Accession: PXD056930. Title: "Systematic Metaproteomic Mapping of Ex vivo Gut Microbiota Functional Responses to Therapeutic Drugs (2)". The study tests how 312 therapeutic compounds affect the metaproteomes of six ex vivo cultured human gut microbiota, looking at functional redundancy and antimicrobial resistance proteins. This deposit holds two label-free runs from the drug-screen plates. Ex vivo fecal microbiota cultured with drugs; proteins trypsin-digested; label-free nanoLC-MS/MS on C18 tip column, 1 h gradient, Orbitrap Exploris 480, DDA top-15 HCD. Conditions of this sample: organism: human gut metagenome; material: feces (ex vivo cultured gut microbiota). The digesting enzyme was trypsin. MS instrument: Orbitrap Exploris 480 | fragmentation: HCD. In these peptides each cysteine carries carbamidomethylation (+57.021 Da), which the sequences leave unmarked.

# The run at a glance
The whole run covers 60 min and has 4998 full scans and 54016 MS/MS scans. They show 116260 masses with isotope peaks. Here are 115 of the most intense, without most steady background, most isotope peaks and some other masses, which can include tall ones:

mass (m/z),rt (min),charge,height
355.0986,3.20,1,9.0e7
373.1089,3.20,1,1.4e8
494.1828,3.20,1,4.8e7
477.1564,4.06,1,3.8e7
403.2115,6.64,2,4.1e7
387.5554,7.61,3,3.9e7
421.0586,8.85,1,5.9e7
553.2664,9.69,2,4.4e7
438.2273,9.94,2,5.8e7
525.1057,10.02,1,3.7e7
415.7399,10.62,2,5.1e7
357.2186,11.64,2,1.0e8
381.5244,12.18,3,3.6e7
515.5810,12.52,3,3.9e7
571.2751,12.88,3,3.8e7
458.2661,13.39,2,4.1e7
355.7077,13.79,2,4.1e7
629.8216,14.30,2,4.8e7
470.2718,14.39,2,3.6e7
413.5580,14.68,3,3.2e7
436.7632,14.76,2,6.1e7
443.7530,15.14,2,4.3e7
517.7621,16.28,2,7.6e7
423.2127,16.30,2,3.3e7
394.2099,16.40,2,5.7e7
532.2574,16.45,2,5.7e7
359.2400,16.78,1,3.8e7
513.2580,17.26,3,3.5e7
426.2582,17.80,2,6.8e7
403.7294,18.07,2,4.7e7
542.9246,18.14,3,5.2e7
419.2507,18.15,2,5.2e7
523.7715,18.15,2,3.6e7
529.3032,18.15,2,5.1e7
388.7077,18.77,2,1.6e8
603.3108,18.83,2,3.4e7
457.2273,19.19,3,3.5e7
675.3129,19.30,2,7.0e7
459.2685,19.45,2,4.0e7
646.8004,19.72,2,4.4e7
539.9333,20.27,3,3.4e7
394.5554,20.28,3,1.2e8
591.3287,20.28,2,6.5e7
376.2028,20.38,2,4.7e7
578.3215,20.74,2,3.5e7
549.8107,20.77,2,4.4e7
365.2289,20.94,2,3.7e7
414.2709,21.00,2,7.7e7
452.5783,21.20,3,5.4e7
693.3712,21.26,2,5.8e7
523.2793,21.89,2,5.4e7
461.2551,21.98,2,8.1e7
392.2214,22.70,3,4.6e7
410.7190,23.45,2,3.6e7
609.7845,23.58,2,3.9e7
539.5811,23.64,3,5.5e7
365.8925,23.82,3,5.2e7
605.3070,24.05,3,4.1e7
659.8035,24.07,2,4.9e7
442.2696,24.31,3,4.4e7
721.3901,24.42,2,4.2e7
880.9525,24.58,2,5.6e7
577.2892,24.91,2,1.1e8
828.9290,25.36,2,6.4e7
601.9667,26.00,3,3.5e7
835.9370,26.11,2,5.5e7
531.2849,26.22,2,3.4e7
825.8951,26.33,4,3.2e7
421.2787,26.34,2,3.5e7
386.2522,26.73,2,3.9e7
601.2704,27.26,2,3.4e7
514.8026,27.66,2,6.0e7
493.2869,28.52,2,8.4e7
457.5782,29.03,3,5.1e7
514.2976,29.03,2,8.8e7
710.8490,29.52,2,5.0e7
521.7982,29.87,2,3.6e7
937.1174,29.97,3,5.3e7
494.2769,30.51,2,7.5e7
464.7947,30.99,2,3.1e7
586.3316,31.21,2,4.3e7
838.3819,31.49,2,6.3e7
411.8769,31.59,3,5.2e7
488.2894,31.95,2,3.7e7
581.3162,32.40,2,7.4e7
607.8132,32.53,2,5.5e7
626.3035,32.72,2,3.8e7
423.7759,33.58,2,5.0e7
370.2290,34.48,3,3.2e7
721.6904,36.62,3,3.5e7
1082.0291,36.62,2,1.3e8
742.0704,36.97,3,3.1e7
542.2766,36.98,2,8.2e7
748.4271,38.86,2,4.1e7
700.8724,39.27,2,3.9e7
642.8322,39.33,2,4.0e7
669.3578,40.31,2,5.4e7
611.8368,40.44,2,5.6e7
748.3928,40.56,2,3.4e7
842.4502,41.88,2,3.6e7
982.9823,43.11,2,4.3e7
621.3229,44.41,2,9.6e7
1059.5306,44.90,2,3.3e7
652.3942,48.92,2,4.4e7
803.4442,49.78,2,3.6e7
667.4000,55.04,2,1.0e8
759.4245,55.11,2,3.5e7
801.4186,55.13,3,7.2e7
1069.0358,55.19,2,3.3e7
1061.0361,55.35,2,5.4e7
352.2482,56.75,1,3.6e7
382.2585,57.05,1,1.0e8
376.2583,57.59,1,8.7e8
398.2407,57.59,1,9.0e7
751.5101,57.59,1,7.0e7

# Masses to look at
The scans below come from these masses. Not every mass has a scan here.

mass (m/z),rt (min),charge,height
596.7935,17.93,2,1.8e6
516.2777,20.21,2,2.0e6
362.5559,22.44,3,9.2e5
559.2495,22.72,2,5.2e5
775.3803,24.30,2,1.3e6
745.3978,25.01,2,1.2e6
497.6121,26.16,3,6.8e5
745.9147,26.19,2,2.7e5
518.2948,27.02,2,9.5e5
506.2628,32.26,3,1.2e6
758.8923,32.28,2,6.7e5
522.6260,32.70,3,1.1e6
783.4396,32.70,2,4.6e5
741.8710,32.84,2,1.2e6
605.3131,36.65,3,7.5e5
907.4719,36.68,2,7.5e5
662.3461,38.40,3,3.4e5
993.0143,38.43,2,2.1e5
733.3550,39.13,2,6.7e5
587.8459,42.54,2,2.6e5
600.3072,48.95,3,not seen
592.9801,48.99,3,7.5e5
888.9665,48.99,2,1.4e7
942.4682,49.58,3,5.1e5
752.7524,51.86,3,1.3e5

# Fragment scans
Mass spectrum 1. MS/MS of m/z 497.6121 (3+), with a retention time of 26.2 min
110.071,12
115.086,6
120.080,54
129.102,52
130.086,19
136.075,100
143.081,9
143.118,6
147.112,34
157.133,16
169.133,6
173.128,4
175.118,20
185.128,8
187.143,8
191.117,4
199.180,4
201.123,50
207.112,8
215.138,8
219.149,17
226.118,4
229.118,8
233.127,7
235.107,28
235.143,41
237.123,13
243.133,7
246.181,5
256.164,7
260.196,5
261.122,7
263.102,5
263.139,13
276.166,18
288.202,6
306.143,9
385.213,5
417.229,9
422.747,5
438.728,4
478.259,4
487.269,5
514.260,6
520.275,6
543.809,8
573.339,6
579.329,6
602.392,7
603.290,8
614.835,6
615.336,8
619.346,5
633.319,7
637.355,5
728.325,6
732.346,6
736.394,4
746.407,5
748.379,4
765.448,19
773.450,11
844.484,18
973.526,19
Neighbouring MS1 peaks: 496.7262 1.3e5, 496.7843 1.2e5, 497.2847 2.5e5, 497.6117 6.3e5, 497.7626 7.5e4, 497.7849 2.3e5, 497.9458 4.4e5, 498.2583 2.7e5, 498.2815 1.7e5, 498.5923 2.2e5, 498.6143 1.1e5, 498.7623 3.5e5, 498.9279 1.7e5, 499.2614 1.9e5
ID: VYAAIEAGDKAAALK (confidence 99%)
Peaks accounted for:
ion	m/z
imm Y	136.075
y1-H2O	129.102
a2	235.143
y1	147.112
y1-NH3	130.086
y10	973.526
y9	844.484
b2	263.139
y8	773.450
internal YAA	306.143
y11++	543.809
internal AAI	256.164
y12++	579.329
y9++	422.747
y2	260.196
y10++	487.269
y10-H2O++	478.259

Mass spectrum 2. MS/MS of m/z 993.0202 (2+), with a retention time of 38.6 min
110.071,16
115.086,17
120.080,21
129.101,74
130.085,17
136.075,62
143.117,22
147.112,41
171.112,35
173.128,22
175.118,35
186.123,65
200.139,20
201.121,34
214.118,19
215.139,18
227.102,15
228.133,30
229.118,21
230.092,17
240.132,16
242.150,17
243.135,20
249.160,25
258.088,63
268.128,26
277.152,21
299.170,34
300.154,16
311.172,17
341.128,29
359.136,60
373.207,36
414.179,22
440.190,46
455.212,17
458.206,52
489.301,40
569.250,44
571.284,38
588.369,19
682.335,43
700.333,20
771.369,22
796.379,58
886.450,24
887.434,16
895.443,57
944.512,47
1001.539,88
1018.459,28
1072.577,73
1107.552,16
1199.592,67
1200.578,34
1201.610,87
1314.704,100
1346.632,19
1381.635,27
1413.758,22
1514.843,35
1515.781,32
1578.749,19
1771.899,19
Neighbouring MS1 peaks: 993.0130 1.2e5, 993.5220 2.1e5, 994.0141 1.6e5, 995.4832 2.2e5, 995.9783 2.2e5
ID: NVPCTVIEAGPCVVTQIK (confidence 90%)
Peaks accounted for:
ion	m/z
y12	1314.704
y9	1001.539
y11	1201.610
y1-H2O	129.101
y10	1072.577
a2	186.123
internal PCT	359.136
internal VPCT	458.206
y8	944.512
y1	147.112
y4	489.301
internal PCTVI	571.284
internal PCT-H2O	341.128
y16++	886.450
y13	1413.758
internal GPCV	414.179
internal PCTVIE	700.333
y5	588.369
b2	214.118
y16	1771.899
y1-NH3	130.085
b3	311.172

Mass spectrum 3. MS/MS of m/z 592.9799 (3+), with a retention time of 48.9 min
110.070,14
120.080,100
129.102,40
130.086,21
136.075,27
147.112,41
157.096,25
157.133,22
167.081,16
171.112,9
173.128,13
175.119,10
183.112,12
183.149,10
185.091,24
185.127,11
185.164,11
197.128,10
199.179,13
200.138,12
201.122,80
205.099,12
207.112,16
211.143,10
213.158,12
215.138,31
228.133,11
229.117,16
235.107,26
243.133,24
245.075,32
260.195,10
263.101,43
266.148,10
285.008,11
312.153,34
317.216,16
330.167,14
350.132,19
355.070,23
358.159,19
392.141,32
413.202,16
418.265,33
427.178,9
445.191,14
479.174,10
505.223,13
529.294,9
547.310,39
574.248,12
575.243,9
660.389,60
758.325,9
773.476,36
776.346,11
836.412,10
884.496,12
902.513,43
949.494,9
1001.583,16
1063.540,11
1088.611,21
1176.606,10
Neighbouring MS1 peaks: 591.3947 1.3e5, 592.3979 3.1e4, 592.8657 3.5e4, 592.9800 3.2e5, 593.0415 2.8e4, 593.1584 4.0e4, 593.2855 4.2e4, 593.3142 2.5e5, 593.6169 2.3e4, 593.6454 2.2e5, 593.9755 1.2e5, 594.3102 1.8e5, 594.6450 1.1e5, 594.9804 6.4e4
ID: FDELSPSVELLETGIK (confidence 99%)
Peaks accounted for:
ion	m/z
imm F	120.080
y4-NH3++	201.122
y6	660.389
y8	902.513
b2	263.101
y1	147.112
y1-H2O	129.102
y5	547.310
y7	773.476
internal ELS-H2O	312.153
y4	418.265
b3	392.141
internal DE	245.075
internal EL-CO	215.138
a2	235.107
internal SP-CO	157.096
internal SP	185.091
internal EL	243.133
y1-NH3	130.086
y10	1088.611
internal DEL	358.159
y9	1001.583
y3	317.216
internal PSVE	413.202
internal VE	229.117
internal SP-H2O	167.081
internal ELS	330.167
internal DELS	445.191
b4	505.223
b5-H2O	574.248
y8-H2O	884.496
b7	776.346
y2	260.195
y5-H2O	529.294
b7-H2O	758.325
internal GI	171.112

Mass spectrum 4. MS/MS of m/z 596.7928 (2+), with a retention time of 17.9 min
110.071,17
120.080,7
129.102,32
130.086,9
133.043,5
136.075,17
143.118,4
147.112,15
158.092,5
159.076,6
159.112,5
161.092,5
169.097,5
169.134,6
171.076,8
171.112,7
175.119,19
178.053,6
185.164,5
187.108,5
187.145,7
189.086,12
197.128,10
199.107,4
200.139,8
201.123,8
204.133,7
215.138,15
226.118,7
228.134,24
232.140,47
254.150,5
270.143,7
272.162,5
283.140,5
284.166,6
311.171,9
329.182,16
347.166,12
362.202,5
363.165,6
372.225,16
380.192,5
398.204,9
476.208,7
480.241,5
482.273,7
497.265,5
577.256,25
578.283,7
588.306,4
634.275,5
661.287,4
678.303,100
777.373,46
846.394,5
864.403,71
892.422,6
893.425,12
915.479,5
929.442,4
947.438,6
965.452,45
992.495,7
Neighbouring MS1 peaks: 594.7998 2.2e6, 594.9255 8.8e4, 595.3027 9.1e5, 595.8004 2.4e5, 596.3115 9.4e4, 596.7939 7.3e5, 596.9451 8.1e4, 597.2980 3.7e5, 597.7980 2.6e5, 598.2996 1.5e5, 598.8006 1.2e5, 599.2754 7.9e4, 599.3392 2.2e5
ID: GGLTSVTTEDGR (confidence 99%)
Peaks accounted for:
ion	m/z
y6	678.303
y8	864.403
y2	232.140
y7	777.373
y9	965.452
y5	577.256
b3	228.134
y1	175.119
b4	329.182
internal LT	215.138
internal TS	189.086
y3	347.166
internal LT-H2O	197.128
b4-H2O	311.171
b5-H2O	398.204
internal TS-H2O	171.076
internal VT	201.123
a3	200.139
internal GL	171.112
y4	476.208
internal LT-CO	187.145
y9-H2O	947.438
y8-H2O	846.394
internal SV	187.108
internal SV-CO	159.112
internal GLT-H2O	254.150
internal TS-CO	161.092
internal SV-H2O	169.097
y1-NH3	158.092
internal GLT	272.162
internal GL-CO	143.118

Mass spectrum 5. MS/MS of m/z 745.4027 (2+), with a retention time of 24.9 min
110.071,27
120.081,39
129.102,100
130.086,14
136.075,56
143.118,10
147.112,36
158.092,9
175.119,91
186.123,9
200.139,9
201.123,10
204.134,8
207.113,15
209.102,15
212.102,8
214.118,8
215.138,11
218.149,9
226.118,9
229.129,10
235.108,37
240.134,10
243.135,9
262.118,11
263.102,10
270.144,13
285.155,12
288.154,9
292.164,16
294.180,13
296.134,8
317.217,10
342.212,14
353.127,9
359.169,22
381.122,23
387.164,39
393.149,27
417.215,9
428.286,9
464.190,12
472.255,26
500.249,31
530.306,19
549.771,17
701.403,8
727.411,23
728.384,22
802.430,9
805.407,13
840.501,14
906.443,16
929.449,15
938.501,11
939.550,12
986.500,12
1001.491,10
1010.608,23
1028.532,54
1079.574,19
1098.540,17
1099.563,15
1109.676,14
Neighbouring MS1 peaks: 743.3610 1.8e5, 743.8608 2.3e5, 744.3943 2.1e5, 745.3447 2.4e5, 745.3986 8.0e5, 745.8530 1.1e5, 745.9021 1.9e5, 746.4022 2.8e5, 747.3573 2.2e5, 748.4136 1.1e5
ID: CGYVAVIGRPNVGK (confidence 85%) / something else (confidence 15%)
Peaks accounted for:
ion	m/z
y1-H2O	129.102
imm Y	136.075
y1	147.112
y10	1010.608
b3	381.122
y11	1109.676
y8	840.501
y1-NH3	130.086
y2-H2O	186.123
a3	353.127
y2	204.134

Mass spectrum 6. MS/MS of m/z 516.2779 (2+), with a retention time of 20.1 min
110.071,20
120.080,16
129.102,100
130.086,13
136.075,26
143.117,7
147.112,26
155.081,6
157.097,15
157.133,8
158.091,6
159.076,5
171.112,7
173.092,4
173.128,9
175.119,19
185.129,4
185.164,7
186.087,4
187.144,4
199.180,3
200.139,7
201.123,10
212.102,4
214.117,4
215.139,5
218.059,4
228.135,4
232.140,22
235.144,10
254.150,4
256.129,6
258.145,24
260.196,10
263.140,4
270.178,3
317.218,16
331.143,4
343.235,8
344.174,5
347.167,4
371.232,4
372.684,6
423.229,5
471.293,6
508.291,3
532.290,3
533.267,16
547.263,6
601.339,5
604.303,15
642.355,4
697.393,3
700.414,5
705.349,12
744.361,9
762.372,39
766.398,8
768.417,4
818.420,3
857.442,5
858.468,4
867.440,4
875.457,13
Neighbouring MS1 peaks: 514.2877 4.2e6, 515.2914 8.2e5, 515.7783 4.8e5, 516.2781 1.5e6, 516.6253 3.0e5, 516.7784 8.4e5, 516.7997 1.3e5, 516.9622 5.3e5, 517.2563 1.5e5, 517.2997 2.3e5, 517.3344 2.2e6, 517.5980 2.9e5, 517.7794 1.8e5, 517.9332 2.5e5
ID: GVLGTASVDGR (confidence 99%)
Peaks accounted for:
ion	m/z
a2	129.102
y8	762.372
internal ASV	258.145
y2	232.140
y1	175.119
y5	533.267
b2	157.097
y6	604.303
y9	875.457
y7	705.349
y8-H2O	744.361
internal LG	171.112
internal LG-CO	143.117
y1-NH3	158.091
y8-H2O++	372.684
internal TA-H2O	155.081
internal GT	159.076
y7-H2O++	344.174
b10	857.442
internal TA	173.092
y3	347.167
b3	270.178

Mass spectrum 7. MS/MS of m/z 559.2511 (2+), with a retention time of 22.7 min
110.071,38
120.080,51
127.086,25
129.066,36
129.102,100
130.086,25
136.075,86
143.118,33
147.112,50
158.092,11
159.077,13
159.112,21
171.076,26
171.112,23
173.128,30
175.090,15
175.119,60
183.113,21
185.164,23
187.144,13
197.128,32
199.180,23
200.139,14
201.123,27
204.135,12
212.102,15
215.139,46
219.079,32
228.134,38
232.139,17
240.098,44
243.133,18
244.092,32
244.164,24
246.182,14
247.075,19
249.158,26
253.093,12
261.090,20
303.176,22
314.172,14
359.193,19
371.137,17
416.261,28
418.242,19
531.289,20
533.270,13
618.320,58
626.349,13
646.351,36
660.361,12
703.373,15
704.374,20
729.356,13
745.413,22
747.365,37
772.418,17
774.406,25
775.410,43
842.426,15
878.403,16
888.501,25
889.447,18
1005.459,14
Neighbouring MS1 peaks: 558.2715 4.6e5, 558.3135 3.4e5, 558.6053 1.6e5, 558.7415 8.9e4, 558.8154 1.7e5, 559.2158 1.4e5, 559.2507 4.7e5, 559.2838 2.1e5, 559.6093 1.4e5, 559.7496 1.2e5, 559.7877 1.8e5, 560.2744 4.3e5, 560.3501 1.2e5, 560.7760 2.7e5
ID: [-17.0265]-QQMESDLAGR (confidence 99%)
Peaks accounted for:
ion	m/z
y1	175.119
y6	618.320
b2	240.098
y7	747.365
y4	416.261
y3	303.176
y5	531.289
y2	232.139
b3	371.137
y8	878.403
a2	212.102
y7-H2O	729.356
y1-NH3	158.092

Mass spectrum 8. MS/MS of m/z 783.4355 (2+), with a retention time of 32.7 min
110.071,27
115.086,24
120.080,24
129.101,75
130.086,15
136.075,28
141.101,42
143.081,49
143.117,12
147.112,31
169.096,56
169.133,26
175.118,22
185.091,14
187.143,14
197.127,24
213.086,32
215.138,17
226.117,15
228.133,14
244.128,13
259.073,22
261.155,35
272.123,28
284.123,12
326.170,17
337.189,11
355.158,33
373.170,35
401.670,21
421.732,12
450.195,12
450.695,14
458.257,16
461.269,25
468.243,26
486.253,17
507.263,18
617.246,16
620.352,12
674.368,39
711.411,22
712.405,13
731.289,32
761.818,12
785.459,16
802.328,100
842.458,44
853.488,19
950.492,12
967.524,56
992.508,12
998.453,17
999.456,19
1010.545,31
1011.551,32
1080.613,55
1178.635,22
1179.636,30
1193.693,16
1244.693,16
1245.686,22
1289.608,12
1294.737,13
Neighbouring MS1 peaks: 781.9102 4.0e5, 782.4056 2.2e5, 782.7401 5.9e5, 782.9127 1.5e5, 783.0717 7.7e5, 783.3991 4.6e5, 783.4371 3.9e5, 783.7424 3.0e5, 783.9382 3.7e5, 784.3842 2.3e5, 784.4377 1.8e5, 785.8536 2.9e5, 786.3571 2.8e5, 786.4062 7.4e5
ID: AAETLLNAAHITVNK (confidence 99%)
Peaks accounted for:
ion	m/z
y1-H2O	129.101
y9	967.524
y10	1080.613
b2	143.081
y2	261.155
b4	373.170
b4-H2O	355.158
y1	147.112
b3	272.123
imm H	110.071
b5-H2O	468.243
y4	461.269
a2	115.086
y6	711.411
y8	853.488
b5	486.253
a5	458.257
y11	1193.693
y1-NH3	130.086
a3	244.128
y12	1294.737
y9-NH3	950.492
b10	992.508

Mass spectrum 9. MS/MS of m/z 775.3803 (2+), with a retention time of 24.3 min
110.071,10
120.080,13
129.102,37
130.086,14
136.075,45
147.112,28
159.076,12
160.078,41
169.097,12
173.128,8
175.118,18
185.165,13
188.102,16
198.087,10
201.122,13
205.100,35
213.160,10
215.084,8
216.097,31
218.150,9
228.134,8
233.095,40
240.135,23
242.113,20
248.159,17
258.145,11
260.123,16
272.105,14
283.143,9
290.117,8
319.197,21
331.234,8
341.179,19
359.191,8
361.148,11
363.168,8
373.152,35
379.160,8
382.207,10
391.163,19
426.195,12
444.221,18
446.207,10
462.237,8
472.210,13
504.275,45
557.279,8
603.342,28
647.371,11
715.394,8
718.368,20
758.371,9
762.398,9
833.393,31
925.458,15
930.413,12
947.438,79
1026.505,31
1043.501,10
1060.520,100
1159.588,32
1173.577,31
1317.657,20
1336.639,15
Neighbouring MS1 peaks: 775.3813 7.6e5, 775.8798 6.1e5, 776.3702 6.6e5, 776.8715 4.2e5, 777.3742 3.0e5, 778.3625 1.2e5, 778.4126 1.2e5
ID: MTGTVLNDDVGQATK (confidence 99%)
Peaks accounted for:
ion	m/z
y10	1060.520
y9	947.438
y5	504.275
b2	233.095
y1-H2O	129.102
b4-H2O	373.152
a2	205.100
y11	1159.588
y8	833.393
y1	147.112
y6	603.342
internal GTV-H2O	240.135
y3	319.197
y7	718.368
y13	1317.657
internal TGT-H2O	242.113
b4	391.163
y2	248.159
internal TGT	260.123
b3-H2O	272.105
y1-NH3	130.086
internal VL-CO	185.165
internal TV	201.122
internal TG	159.076
y9-NH3	930.413
internal GTV	258.145
y10-NH3	1043.501
internal VL	213.160
internal TGTV	359.191
b2-H2O	215.084
internal LN	228.134
internal TV-CO	173.128
a4	363.168
b3	290.117

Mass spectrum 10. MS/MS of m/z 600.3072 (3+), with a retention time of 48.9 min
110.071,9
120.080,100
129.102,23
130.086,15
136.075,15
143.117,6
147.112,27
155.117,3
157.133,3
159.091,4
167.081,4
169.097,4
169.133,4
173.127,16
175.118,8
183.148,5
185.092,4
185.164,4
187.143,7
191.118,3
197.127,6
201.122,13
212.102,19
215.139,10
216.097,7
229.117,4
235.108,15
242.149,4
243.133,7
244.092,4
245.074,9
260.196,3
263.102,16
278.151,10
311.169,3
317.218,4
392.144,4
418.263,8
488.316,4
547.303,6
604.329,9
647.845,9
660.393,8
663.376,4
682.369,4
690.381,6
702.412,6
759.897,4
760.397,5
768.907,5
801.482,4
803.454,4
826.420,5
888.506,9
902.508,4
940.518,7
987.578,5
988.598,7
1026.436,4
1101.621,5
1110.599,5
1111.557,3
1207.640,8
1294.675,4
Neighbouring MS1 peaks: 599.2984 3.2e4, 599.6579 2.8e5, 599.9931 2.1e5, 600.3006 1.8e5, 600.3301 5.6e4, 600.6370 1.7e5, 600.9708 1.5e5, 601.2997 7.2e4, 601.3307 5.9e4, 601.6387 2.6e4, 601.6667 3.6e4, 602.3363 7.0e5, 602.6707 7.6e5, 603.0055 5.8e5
Relative to scan 3, the neutral mass is about 21.98 Da heavier. Shared peaks include scan 3's b2, b3, y1, y2, y3, y4, y5 and y6. Shifted by that mass: scan 3's y10 to 1110.599.
ID: FDELSPSVELLETGIK + a sodium ion in place of a proton (+21.982 Da) (site open) (confidence 90%)
Peaks accounted for:
ion	m/z
imm F	120.080
y1	147.112
y1-H2O	129.102
b2	263.102
a2	235.108
y1-NH3	130.086
y4-NH3++	201.122
internal EL-CO	215.139
y12++	647.845
y11++	604.329
internal DE	245.074
y11	1207.640
y4	418.263
y6	660.393
internal EL	243.133
y5	547.303
y15++	826.420
y10	1110.599
y14++	768.907
y14-NH3++	760.397
internal SP-H2O	167.081
y3	317.218
y12	1294.675
b9	1026.436
y14-H2O++	759.897
internal SP	185.092
b3	392.144
y2	260.196

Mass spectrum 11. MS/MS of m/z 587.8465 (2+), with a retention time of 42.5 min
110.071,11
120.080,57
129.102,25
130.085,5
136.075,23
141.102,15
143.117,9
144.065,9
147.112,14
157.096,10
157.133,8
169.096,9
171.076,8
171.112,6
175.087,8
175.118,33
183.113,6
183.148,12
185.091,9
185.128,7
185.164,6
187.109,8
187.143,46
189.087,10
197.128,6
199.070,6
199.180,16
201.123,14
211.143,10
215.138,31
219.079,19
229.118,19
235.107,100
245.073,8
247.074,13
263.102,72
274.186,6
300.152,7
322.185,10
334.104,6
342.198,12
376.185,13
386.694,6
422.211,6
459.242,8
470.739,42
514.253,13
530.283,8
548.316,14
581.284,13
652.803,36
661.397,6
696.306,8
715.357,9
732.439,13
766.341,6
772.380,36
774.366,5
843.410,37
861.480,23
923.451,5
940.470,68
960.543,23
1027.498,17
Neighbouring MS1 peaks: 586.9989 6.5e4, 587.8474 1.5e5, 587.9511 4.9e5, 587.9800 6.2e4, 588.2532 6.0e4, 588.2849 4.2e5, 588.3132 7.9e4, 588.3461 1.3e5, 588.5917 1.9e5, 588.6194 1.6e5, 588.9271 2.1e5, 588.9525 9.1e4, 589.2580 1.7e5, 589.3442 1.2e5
ID: TLVEALPYLR (confidence 99%)
Peaks accounted for:
ion	m/z
a2	187.143
y1	175.118
b2	215.138
y7	861.480
imm Y	136.075
y8	960.543
y4	548.316
y6	732.439
y5	661.397
b2-H2O	197.128

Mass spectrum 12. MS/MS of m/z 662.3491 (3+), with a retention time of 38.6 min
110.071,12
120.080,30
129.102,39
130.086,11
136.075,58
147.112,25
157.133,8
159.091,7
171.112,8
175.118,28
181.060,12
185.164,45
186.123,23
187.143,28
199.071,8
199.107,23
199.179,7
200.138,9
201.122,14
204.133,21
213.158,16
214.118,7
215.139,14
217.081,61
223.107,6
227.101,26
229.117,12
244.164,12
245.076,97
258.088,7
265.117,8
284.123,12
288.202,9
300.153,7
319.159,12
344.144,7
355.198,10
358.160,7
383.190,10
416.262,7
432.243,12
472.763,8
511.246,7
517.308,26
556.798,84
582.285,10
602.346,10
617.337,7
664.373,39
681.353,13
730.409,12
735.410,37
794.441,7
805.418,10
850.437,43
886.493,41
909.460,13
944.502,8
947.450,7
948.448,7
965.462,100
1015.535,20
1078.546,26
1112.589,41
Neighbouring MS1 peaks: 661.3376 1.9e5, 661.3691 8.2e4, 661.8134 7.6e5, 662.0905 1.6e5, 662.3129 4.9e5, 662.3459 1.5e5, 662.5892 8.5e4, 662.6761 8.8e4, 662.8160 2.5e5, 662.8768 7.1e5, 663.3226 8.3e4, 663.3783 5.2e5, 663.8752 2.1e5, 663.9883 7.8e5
ID: NVPCTVIEAGPCVVTQIK (confidence 60%) / something else (confidence 40%)
Peaks accounted for:
ion	m/z
y1-H2O	129.102
y1	147.112
a2	186.123
y1-NH3	130.086
y8++	472.763
b2	214.118
Likely interfering peptide: DEIDDAFTQLR, 2+, precursor 661.81. Ions: y1 175.118, b2 245.076, y2 288.202, b3 358.160, y3 416.262, y4 517.308, y5 664.373, y6 735.410, y7 850.437, y8 965.462, y9 1078.546

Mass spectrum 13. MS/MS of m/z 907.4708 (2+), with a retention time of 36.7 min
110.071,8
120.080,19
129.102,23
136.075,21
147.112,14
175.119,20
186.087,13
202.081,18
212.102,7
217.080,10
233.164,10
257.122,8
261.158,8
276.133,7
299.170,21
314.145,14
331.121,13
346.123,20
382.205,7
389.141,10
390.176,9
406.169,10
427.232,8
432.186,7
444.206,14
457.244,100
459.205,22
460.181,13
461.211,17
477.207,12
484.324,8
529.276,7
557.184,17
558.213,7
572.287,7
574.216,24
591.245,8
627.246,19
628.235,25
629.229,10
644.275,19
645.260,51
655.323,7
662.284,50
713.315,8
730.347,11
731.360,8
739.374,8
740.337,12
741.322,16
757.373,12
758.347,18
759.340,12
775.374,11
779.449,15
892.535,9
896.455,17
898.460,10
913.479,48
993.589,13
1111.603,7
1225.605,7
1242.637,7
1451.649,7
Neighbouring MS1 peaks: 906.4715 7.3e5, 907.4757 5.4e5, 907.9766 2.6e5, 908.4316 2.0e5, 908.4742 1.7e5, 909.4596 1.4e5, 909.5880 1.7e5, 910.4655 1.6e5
ID: SEELLTLDPEEINRR (confidence 90%)
Peaks accounted for:
ion	m/z
y7++	457.244
y7	913.479
b4	459.205
y1	175.119
b3	346.123
y7-NH3	896.455
b2	217.080
precursor-H2O++	898.460
internal PEEINR	739.374
y10	1242.637
y10-NH3	1225.605
b6-H2O	655.323
b5	572.287

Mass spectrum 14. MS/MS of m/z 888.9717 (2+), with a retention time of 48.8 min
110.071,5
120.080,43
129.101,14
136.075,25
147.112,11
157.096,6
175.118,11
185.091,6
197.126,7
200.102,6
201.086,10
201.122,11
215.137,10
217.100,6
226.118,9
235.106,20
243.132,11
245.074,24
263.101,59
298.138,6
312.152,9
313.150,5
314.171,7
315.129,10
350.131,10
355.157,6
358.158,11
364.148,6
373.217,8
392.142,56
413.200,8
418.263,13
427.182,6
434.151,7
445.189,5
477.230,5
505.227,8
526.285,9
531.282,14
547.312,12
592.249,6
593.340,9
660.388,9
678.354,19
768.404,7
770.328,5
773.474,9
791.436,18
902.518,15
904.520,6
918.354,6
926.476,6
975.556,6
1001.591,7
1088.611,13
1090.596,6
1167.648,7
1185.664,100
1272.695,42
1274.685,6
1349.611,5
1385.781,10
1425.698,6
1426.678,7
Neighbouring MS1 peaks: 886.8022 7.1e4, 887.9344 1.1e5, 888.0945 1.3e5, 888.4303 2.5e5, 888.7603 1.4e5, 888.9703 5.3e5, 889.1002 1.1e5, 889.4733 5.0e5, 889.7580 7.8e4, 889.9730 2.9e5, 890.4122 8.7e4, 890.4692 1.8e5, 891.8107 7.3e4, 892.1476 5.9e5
The same neutral mass as scan 3, at another charge and at about the same time. Recurring here: scan 3's y1, y4, y5, y6, y7, y8, y9 and y10.
ID: FDELSPSVELLETGIK (confidence 99%)
Peaks accounted for:
ion	m/z
y11	1185.664
b2	263.101
b3	392.142
imm F	120.080
y12	1272.695
internal DE	245.074
a2	235.106
y8	902.518
y1-H2O	129.101
y10	1088.611
y4	418.263
y5	547.312
internal DEL	358.158
y1	147.112
internal EL	243.132
internal LS	201.122
internal EL-CO	215.137
y13	1385.781
y7	773.474
y11++	593.340
y6	660.388
internal PSVEL	526.285
internal PSVE	413.200
b4	505.227
y9	1001.591
y11-H2O	1167.648
internal SP	185.091
a3	364.148
internal SP-CO	157.096
a4	477.230
internal DELS	445.189

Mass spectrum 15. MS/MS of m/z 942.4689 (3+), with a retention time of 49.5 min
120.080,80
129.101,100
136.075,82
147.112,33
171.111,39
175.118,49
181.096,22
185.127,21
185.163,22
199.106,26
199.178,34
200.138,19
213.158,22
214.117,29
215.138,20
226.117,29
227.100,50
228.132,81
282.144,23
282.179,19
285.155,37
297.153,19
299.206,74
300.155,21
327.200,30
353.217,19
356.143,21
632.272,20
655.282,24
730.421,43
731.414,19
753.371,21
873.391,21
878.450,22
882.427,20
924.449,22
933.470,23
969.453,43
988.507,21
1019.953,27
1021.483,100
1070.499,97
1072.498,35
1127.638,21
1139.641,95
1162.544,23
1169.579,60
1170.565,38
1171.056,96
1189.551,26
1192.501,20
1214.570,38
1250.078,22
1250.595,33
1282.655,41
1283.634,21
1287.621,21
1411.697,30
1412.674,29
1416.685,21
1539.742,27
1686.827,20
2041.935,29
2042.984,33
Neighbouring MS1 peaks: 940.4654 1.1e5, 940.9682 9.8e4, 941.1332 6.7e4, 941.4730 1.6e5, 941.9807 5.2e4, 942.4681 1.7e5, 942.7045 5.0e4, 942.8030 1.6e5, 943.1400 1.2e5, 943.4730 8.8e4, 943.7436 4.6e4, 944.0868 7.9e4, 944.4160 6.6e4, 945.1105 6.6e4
ID: LGGVASPTTPEEFQELVTSESEKYAR (confidence 99%)
Peaks accounted for:
ion	m/z
y17++	1021.483
y9	1070.499
y20++	1171.056
imm Y	136.075
b3	228.132
imm F	120.080
a4	299.206
y10	1169.579
internal PE	227.100
y1	175.118
y8	969.453
y11	1282.655
b2	171.111
y21++	1214.570
internal GGVA	285.155
y12	1411.697
b4	327.200
internal GGV	214.117
y17	2041.935
y13	1539.742
internal PT	199.106
internal PTT-H2O	282.144
y20-NH3++	1162.544
internal LV	213.158
internal LV-CO	185.163
y22++	1250.078
internal PT-H2O	181.096
internal PTT	300.155
internal PEE	356.143
y14	1686.827
y7	882.427
a3	200.138

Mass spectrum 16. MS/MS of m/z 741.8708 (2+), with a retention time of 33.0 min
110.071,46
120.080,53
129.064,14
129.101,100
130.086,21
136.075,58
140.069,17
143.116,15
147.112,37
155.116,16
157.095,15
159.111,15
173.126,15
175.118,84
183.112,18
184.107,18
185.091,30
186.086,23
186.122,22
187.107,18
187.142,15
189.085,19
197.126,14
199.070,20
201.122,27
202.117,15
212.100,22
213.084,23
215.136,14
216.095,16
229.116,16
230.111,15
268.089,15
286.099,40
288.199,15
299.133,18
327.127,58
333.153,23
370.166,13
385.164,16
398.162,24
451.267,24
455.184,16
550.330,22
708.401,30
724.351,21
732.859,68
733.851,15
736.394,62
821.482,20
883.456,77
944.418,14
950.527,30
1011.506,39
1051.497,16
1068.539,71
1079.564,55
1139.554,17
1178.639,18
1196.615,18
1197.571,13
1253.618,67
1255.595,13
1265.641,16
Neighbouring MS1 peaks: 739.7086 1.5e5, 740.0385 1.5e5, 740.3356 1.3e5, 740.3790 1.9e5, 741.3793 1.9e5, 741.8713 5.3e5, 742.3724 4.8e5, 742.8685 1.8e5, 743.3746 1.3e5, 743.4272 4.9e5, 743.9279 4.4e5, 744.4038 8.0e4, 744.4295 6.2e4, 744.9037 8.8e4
ID: QTGGAGQFGEVYLR (confidence 99%)
Peaks accounted for:
ion	m/z
y1	175.118
y7	883.456
y9	1068.539
precursor-H2O++	732.859
y12	1253.618
y6	736.394
imm Y	136.075
b4-NH3	327.127
imm F	120.080
y8	1011.506
internal EV-CO	201.122
y3	451.267
b5-NH3	398.162
internal GQF	333.153
b2-NH3	213.084
internal GQ	186.086
b2-H2O	212.100
y4	550.330
y11	1196.615
y10	1139.554
internal EV	229.116
b6-NH3	455.184
internal TGG	216.095
y9-NH3	1051.497
b2	230.111
a2	202.117
y2	288.199
internal GA	129.064

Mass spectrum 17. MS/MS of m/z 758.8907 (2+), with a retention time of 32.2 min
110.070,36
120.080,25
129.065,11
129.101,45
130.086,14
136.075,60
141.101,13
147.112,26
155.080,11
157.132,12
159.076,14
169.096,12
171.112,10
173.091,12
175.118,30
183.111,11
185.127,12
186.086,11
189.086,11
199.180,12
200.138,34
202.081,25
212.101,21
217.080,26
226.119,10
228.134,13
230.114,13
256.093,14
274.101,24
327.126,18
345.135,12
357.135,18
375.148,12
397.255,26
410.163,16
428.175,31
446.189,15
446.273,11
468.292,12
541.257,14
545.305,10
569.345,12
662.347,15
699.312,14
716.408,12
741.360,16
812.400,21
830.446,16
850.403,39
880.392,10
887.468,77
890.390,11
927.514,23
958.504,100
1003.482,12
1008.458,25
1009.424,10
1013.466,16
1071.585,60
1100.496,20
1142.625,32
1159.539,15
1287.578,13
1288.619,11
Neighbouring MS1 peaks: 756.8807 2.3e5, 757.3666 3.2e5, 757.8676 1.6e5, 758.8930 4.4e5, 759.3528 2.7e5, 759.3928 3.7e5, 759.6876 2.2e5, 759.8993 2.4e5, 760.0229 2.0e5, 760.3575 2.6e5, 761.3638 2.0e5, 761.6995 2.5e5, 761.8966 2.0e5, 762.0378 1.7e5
ID: TDGTALAGNFTAHLK (confidence 99%)
Peaks accounted for:
ion	m/z
y9	958.504
y8	887.468
y10	1071.585
y1-H2O	129.101
imm H	110.070
y11	1142.625
b5-H2O	428.175
y1	147.112
b2	217.080
y3	397.255
imm F	120.080
b3	274.101
internal GTA-H2O	212.101
b4-H2O	357.135
y7	830.446
b5	446.189
internal GT	159.076
b6-H2O	541.257
y1-NH3	130.086
b3-H2O	256.093
internal GTA	230.114
b4	375.148
y6	716.408
internal TA	173.091
internal AL-CO	157.132
y4	468.292
internal DGTA	345.135
internal AL	185.127
a2	189.086
internal TA-H2O	155.080
internal AG	129.065
Likely interfering peptide: TLHPDNMAAGPASYGMTDTLGR, 3+, precursor 759.35. Ions: y1 175.118, y4 446.273, y6 662.347, y8 850.403, b8 880.392, y9 1013.466, y10 1100.496

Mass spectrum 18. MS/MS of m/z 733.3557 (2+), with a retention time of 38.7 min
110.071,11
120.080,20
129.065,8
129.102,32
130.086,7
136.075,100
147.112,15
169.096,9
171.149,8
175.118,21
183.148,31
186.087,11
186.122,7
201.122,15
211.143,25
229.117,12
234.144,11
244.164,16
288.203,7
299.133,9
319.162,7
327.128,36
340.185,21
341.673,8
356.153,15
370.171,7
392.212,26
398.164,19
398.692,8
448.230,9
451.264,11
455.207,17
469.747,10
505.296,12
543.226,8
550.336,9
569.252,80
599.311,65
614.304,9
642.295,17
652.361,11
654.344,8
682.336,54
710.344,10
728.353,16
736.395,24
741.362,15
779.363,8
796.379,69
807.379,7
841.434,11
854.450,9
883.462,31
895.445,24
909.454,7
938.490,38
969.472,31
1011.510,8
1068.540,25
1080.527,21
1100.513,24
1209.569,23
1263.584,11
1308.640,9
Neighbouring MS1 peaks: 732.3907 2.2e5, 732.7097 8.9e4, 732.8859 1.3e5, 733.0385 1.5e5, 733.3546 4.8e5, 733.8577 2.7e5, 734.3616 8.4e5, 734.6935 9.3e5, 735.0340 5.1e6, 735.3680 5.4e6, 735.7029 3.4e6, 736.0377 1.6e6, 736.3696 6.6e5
Compared with scan 16, the neutral mass is about 17.03 Da lighter. The peaks in common include scan 16's y1, y2, y3, y4, y6, y7 and y9.
ID: [-17.0265]-QTGGAGQFGEVYLR (confidence 99%)
Peaks accounted for:
ion	m/z
imm Y	136.075
b4	327.128
y7	883.462
y9	1068.540
y6	736.395
y1	175.118
imm F	120.080
b5	398.164
y3	451.264
internal GGA	186.087
y4	550.336
a4	299.133
a5	370.171
y2	288.203

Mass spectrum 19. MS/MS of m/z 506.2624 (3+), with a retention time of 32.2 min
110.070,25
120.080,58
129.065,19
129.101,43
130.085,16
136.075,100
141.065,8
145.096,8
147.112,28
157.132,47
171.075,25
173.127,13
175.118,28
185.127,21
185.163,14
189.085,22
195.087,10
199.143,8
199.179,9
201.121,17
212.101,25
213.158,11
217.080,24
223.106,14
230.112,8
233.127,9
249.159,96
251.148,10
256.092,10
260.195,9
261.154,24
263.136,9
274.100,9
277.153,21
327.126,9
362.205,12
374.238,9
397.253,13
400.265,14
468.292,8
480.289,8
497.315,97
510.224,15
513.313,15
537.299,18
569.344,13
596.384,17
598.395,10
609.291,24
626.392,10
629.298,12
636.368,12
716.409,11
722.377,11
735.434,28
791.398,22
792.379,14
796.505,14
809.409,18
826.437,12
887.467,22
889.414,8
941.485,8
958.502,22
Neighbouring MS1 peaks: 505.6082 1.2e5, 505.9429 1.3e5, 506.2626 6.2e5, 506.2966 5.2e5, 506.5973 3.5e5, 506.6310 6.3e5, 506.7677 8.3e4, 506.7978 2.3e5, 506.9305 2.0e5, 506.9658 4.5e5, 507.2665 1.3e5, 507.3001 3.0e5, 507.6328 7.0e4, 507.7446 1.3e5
Same neutral mass as scan 17, at another charge and at about the same time. Recurring here: scan 17's b2, b3, y1, y3, y4, y6, y8 and y9.
ID: TDGTALAGNFTAHLK (confidence 99%)
Peaks accounted for:
ion	m/z
imm F	120.080
y1-H2O	129.101
y1	147.112
imm H	110.070
internal GTA-H2O	212.101
b2	217.080
a2	189.085
y8	887.467
y9	958.502
y1-NH3	130.085
y5	569.344
y3	397.253
b13++	629.298
y6	716.409
b3-H2O	256.092
b3	274.100
y2	260.195
y4	468.292
internal GTA	230.112
y9-NH3	941.485
Likely interfering peptide: GHDSIVLSLVPPKR, 3+, precursor 506.63. Ions: y1 175.118, b2 195.087, y3 400.265, y4 497.315, b5 510.224, y5 596.384, b6 609.291, b7 722.377, b8 809.409

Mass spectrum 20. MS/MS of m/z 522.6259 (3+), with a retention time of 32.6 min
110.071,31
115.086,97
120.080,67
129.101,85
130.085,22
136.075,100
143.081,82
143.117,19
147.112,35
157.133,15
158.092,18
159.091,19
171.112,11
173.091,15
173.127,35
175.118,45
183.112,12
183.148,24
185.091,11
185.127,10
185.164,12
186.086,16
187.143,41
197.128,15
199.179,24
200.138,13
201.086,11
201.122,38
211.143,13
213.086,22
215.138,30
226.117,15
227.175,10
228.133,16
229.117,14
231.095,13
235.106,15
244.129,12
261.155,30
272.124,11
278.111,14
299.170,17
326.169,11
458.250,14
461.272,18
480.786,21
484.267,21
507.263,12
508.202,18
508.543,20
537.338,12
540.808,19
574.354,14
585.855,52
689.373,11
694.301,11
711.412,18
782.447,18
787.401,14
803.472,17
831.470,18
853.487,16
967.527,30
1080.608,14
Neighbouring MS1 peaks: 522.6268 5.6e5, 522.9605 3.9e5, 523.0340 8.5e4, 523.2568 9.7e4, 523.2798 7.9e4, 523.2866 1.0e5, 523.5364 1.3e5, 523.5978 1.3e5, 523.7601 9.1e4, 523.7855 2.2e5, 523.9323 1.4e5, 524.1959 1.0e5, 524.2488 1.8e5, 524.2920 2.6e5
The same neutral mass as scan 8, at another charge and at about the same time. The peaks in common include scan 8's b3, y1, y2, y4, y6, y8, y9 and y10.
ID: AAETLLNAAHITVNK (confidence 99%)
Peaks accounted for:
ion	m/z
a2	115.086
y1-H2O	129.101
b2	143.081
y1	147.112
imm H	110.071
y9	967.527
y2	261.155
y1-NH3	130.085
y9++	484.267
y10++	540.808
y6	711.412
y7	782.447
y4	461.272
internal LNA	299.170
y8	853.487
y10	1080.608
y5	574.354
a3	244.129
b3	272.124

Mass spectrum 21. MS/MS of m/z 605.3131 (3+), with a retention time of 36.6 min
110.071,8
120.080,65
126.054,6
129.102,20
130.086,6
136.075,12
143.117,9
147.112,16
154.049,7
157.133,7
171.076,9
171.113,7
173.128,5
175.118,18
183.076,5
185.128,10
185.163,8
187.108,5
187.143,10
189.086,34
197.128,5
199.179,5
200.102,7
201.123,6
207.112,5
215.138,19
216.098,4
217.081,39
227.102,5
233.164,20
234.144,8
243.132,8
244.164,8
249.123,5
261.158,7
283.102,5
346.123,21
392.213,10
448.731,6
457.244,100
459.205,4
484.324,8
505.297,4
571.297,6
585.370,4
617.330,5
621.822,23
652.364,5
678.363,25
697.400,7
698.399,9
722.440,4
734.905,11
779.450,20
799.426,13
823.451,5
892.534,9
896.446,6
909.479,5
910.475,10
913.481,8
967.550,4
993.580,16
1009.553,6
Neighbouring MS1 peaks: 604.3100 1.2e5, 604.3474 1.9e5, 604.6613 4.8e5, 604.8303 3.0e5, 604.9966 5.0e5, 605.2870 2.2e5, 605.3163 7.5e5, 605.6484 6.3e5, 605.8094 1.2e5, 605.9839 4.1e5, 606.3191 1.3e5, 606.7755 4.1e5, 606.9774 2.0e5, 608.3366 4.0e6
The same neutral mass as scan 13, in a different charge state and at about the same time. Recurring here: scan 13's b2, b3, b4, y1, y7 and y7++.
ID: SEELLTLDPEEINRR (confidence 99%)
Peaks accounted for:
ion	m/z
y7++	457.244
b2	217.081
a2	189.086
y11++	678.363
y10++	621.822
b3	346.123
internal LT	215.138
y1	175.118
y13++	799.426
y12++	734.905
internal LT-CO	187.143
internal EL	243.132
y7	913.481
y7-NH3	896.446
y7-NH3++	448.731
y9++	571.297
internal LT-H2O	197.128
internal PE	227.102
b4	459.205

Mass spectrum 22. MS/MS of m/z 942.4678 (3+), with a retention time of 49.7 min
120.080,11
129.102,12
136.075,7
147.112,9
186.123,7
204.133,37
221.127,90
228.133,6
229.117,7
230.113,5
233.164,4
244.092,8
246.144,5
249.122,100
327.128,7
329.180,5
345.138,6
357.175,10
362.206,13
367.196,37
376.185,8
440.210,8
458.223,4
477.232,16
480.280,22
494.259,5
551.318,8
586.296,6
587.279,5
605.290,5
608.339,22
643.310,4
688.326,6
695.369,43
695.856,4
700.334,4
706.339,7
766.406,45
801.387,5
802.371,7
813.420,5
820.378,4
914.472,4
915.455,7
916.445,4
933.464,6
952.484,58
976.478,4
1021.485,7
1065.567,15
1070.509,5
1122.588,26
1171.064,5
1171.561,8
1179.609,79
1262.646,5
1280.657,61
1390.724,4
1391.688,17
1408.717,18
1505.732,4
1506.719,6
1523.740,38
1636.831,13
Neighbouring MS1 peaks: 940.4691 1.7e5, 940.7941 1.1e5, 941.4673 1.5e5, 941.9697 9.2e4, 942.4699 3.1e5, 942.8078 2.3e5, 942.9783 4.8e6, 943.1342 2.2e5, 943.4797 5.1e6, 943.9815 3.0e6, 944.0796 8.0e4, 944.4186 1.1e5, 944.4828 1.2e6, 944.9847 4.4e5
Same precursor as scan 15 and at about the same time. The peaks in common include scan 15's b3, y9, y17++ and y20++.
ID: LGGVASPTTPEEFQELVTSESEKYAR (confidence 60%) / something else (confidence 40%)
Peaks accounted for:
ion	m/z
b9-H2O	766.406
imm F	120.080
y20++ isotope	1171.561
y17++	1021.485
imm Y	136.075
b3	228.133
y9	1070.509
y20++	1171.064
Likely interfering peptide: TFLDQTGGLWASGALYGK, 2+, precursor 942.98. Ions: y1 147.112, y2 204.133, b2 249.122, b3 362.206, y3 367.196, b4 477.232, y4 480.280, y5 551.318, b5 605.290, y6 608.339, y7 695.369, b6 706.339, b8 820.378, b9 933.464, y9 952.484, y10 1065.567, y11 1122.588, y12 1179.609, y13 1280.657, y14 1408.717, y15 1523.740, y16 1636.831

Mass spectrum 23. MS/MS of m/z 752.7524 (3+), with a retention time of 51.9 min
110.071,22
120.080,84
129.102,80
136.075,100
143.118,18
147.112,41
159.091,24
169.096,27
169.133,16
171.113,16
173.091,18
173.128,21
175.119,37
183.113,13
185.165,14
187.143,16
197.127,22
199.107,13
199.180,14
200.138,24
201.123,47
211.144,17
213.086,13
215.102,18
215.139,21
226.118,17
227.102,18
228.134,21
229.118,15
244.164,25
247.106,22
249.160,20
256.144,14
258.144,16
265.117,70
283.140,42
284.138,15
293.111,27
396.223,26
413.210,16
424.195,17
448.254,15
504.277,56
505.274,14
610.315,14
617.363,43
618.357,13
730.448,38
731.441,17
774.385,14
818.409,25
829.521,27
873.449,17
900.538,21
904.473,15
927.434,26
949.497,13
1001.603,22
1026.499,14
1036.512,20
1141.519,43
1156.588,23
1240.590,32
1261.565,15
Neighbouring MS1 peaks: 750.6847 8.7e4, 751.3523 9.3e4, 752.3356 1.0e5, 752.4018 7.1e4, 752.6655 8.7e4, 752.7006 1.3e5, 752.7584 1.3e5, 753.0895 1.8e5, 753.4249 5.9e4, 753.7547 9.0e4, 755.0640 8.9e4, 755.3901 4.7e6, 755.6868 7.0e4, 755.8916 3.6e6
ID: AKELAADLNTEVTAVLLGSNVK (confidence 90%)
Peaks accounted for:
ion	m/z
y1-H2O	129.102
y5	504.277
y6	617.363
y1	147.112
y7	730.448
y8	829.521
b2	200.138
b11	1156.588
y10	1001.603
y9	900.538
b10-H2O++	505.274
b2-NH3	183.113

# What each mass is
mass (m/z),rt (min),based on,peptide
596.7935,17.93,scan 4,GGLTSVTTEDGR
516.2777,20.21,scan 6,GVLGTASVDGR
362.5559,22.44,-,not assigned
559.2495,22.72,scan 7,[-17.0265]-QQMESDLAGR
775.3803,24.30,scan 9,MTGTVLNDDVGQATK
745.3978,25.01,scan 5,CGYVAVIGRPNVGK
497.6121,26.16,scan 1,VYAAIEAGDKAAALK
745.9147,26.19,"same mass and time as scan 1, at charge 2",VYAAIEAGDKAAALK
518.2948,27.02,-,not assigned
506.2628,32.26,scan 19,TDGTALAGNFTAHLK
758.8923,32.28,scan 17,TDGTALAGNFTAHLK
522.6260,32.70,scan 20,AAETLLNAAHITVNK
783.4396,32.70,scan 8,AAETLLNAAHITVNK
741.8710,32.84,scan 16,QTGGAGQFGEVYLR
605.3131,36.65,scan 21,SEELLTLDPEEINRR
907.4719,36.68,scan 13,SEELLTLDPEEINRR
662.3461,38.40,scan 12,NVPCTVIEAGPCVVTQIK (uncertain)
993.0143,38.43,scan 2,NVPCTVIEAGPCVVTQIK
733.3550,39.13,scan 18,[-17.0265]-QTGGAGQFGEVYLR
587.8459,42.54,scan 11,TLVEALPYLR
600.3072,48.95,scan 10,FDELSPSVELLETGIK with a sodium ion in place of a proton (+21.982 Da); the site is not settled
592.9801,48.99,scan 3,FDELSPSVELLETGIK
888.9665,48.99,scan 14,FDELSPSVELLETGIK
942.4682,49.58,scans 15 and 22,LGGVASPTTPEEFQELVTSESEKYAR
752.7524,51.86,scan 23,AKELAADLNTEVTAVLLGSNVK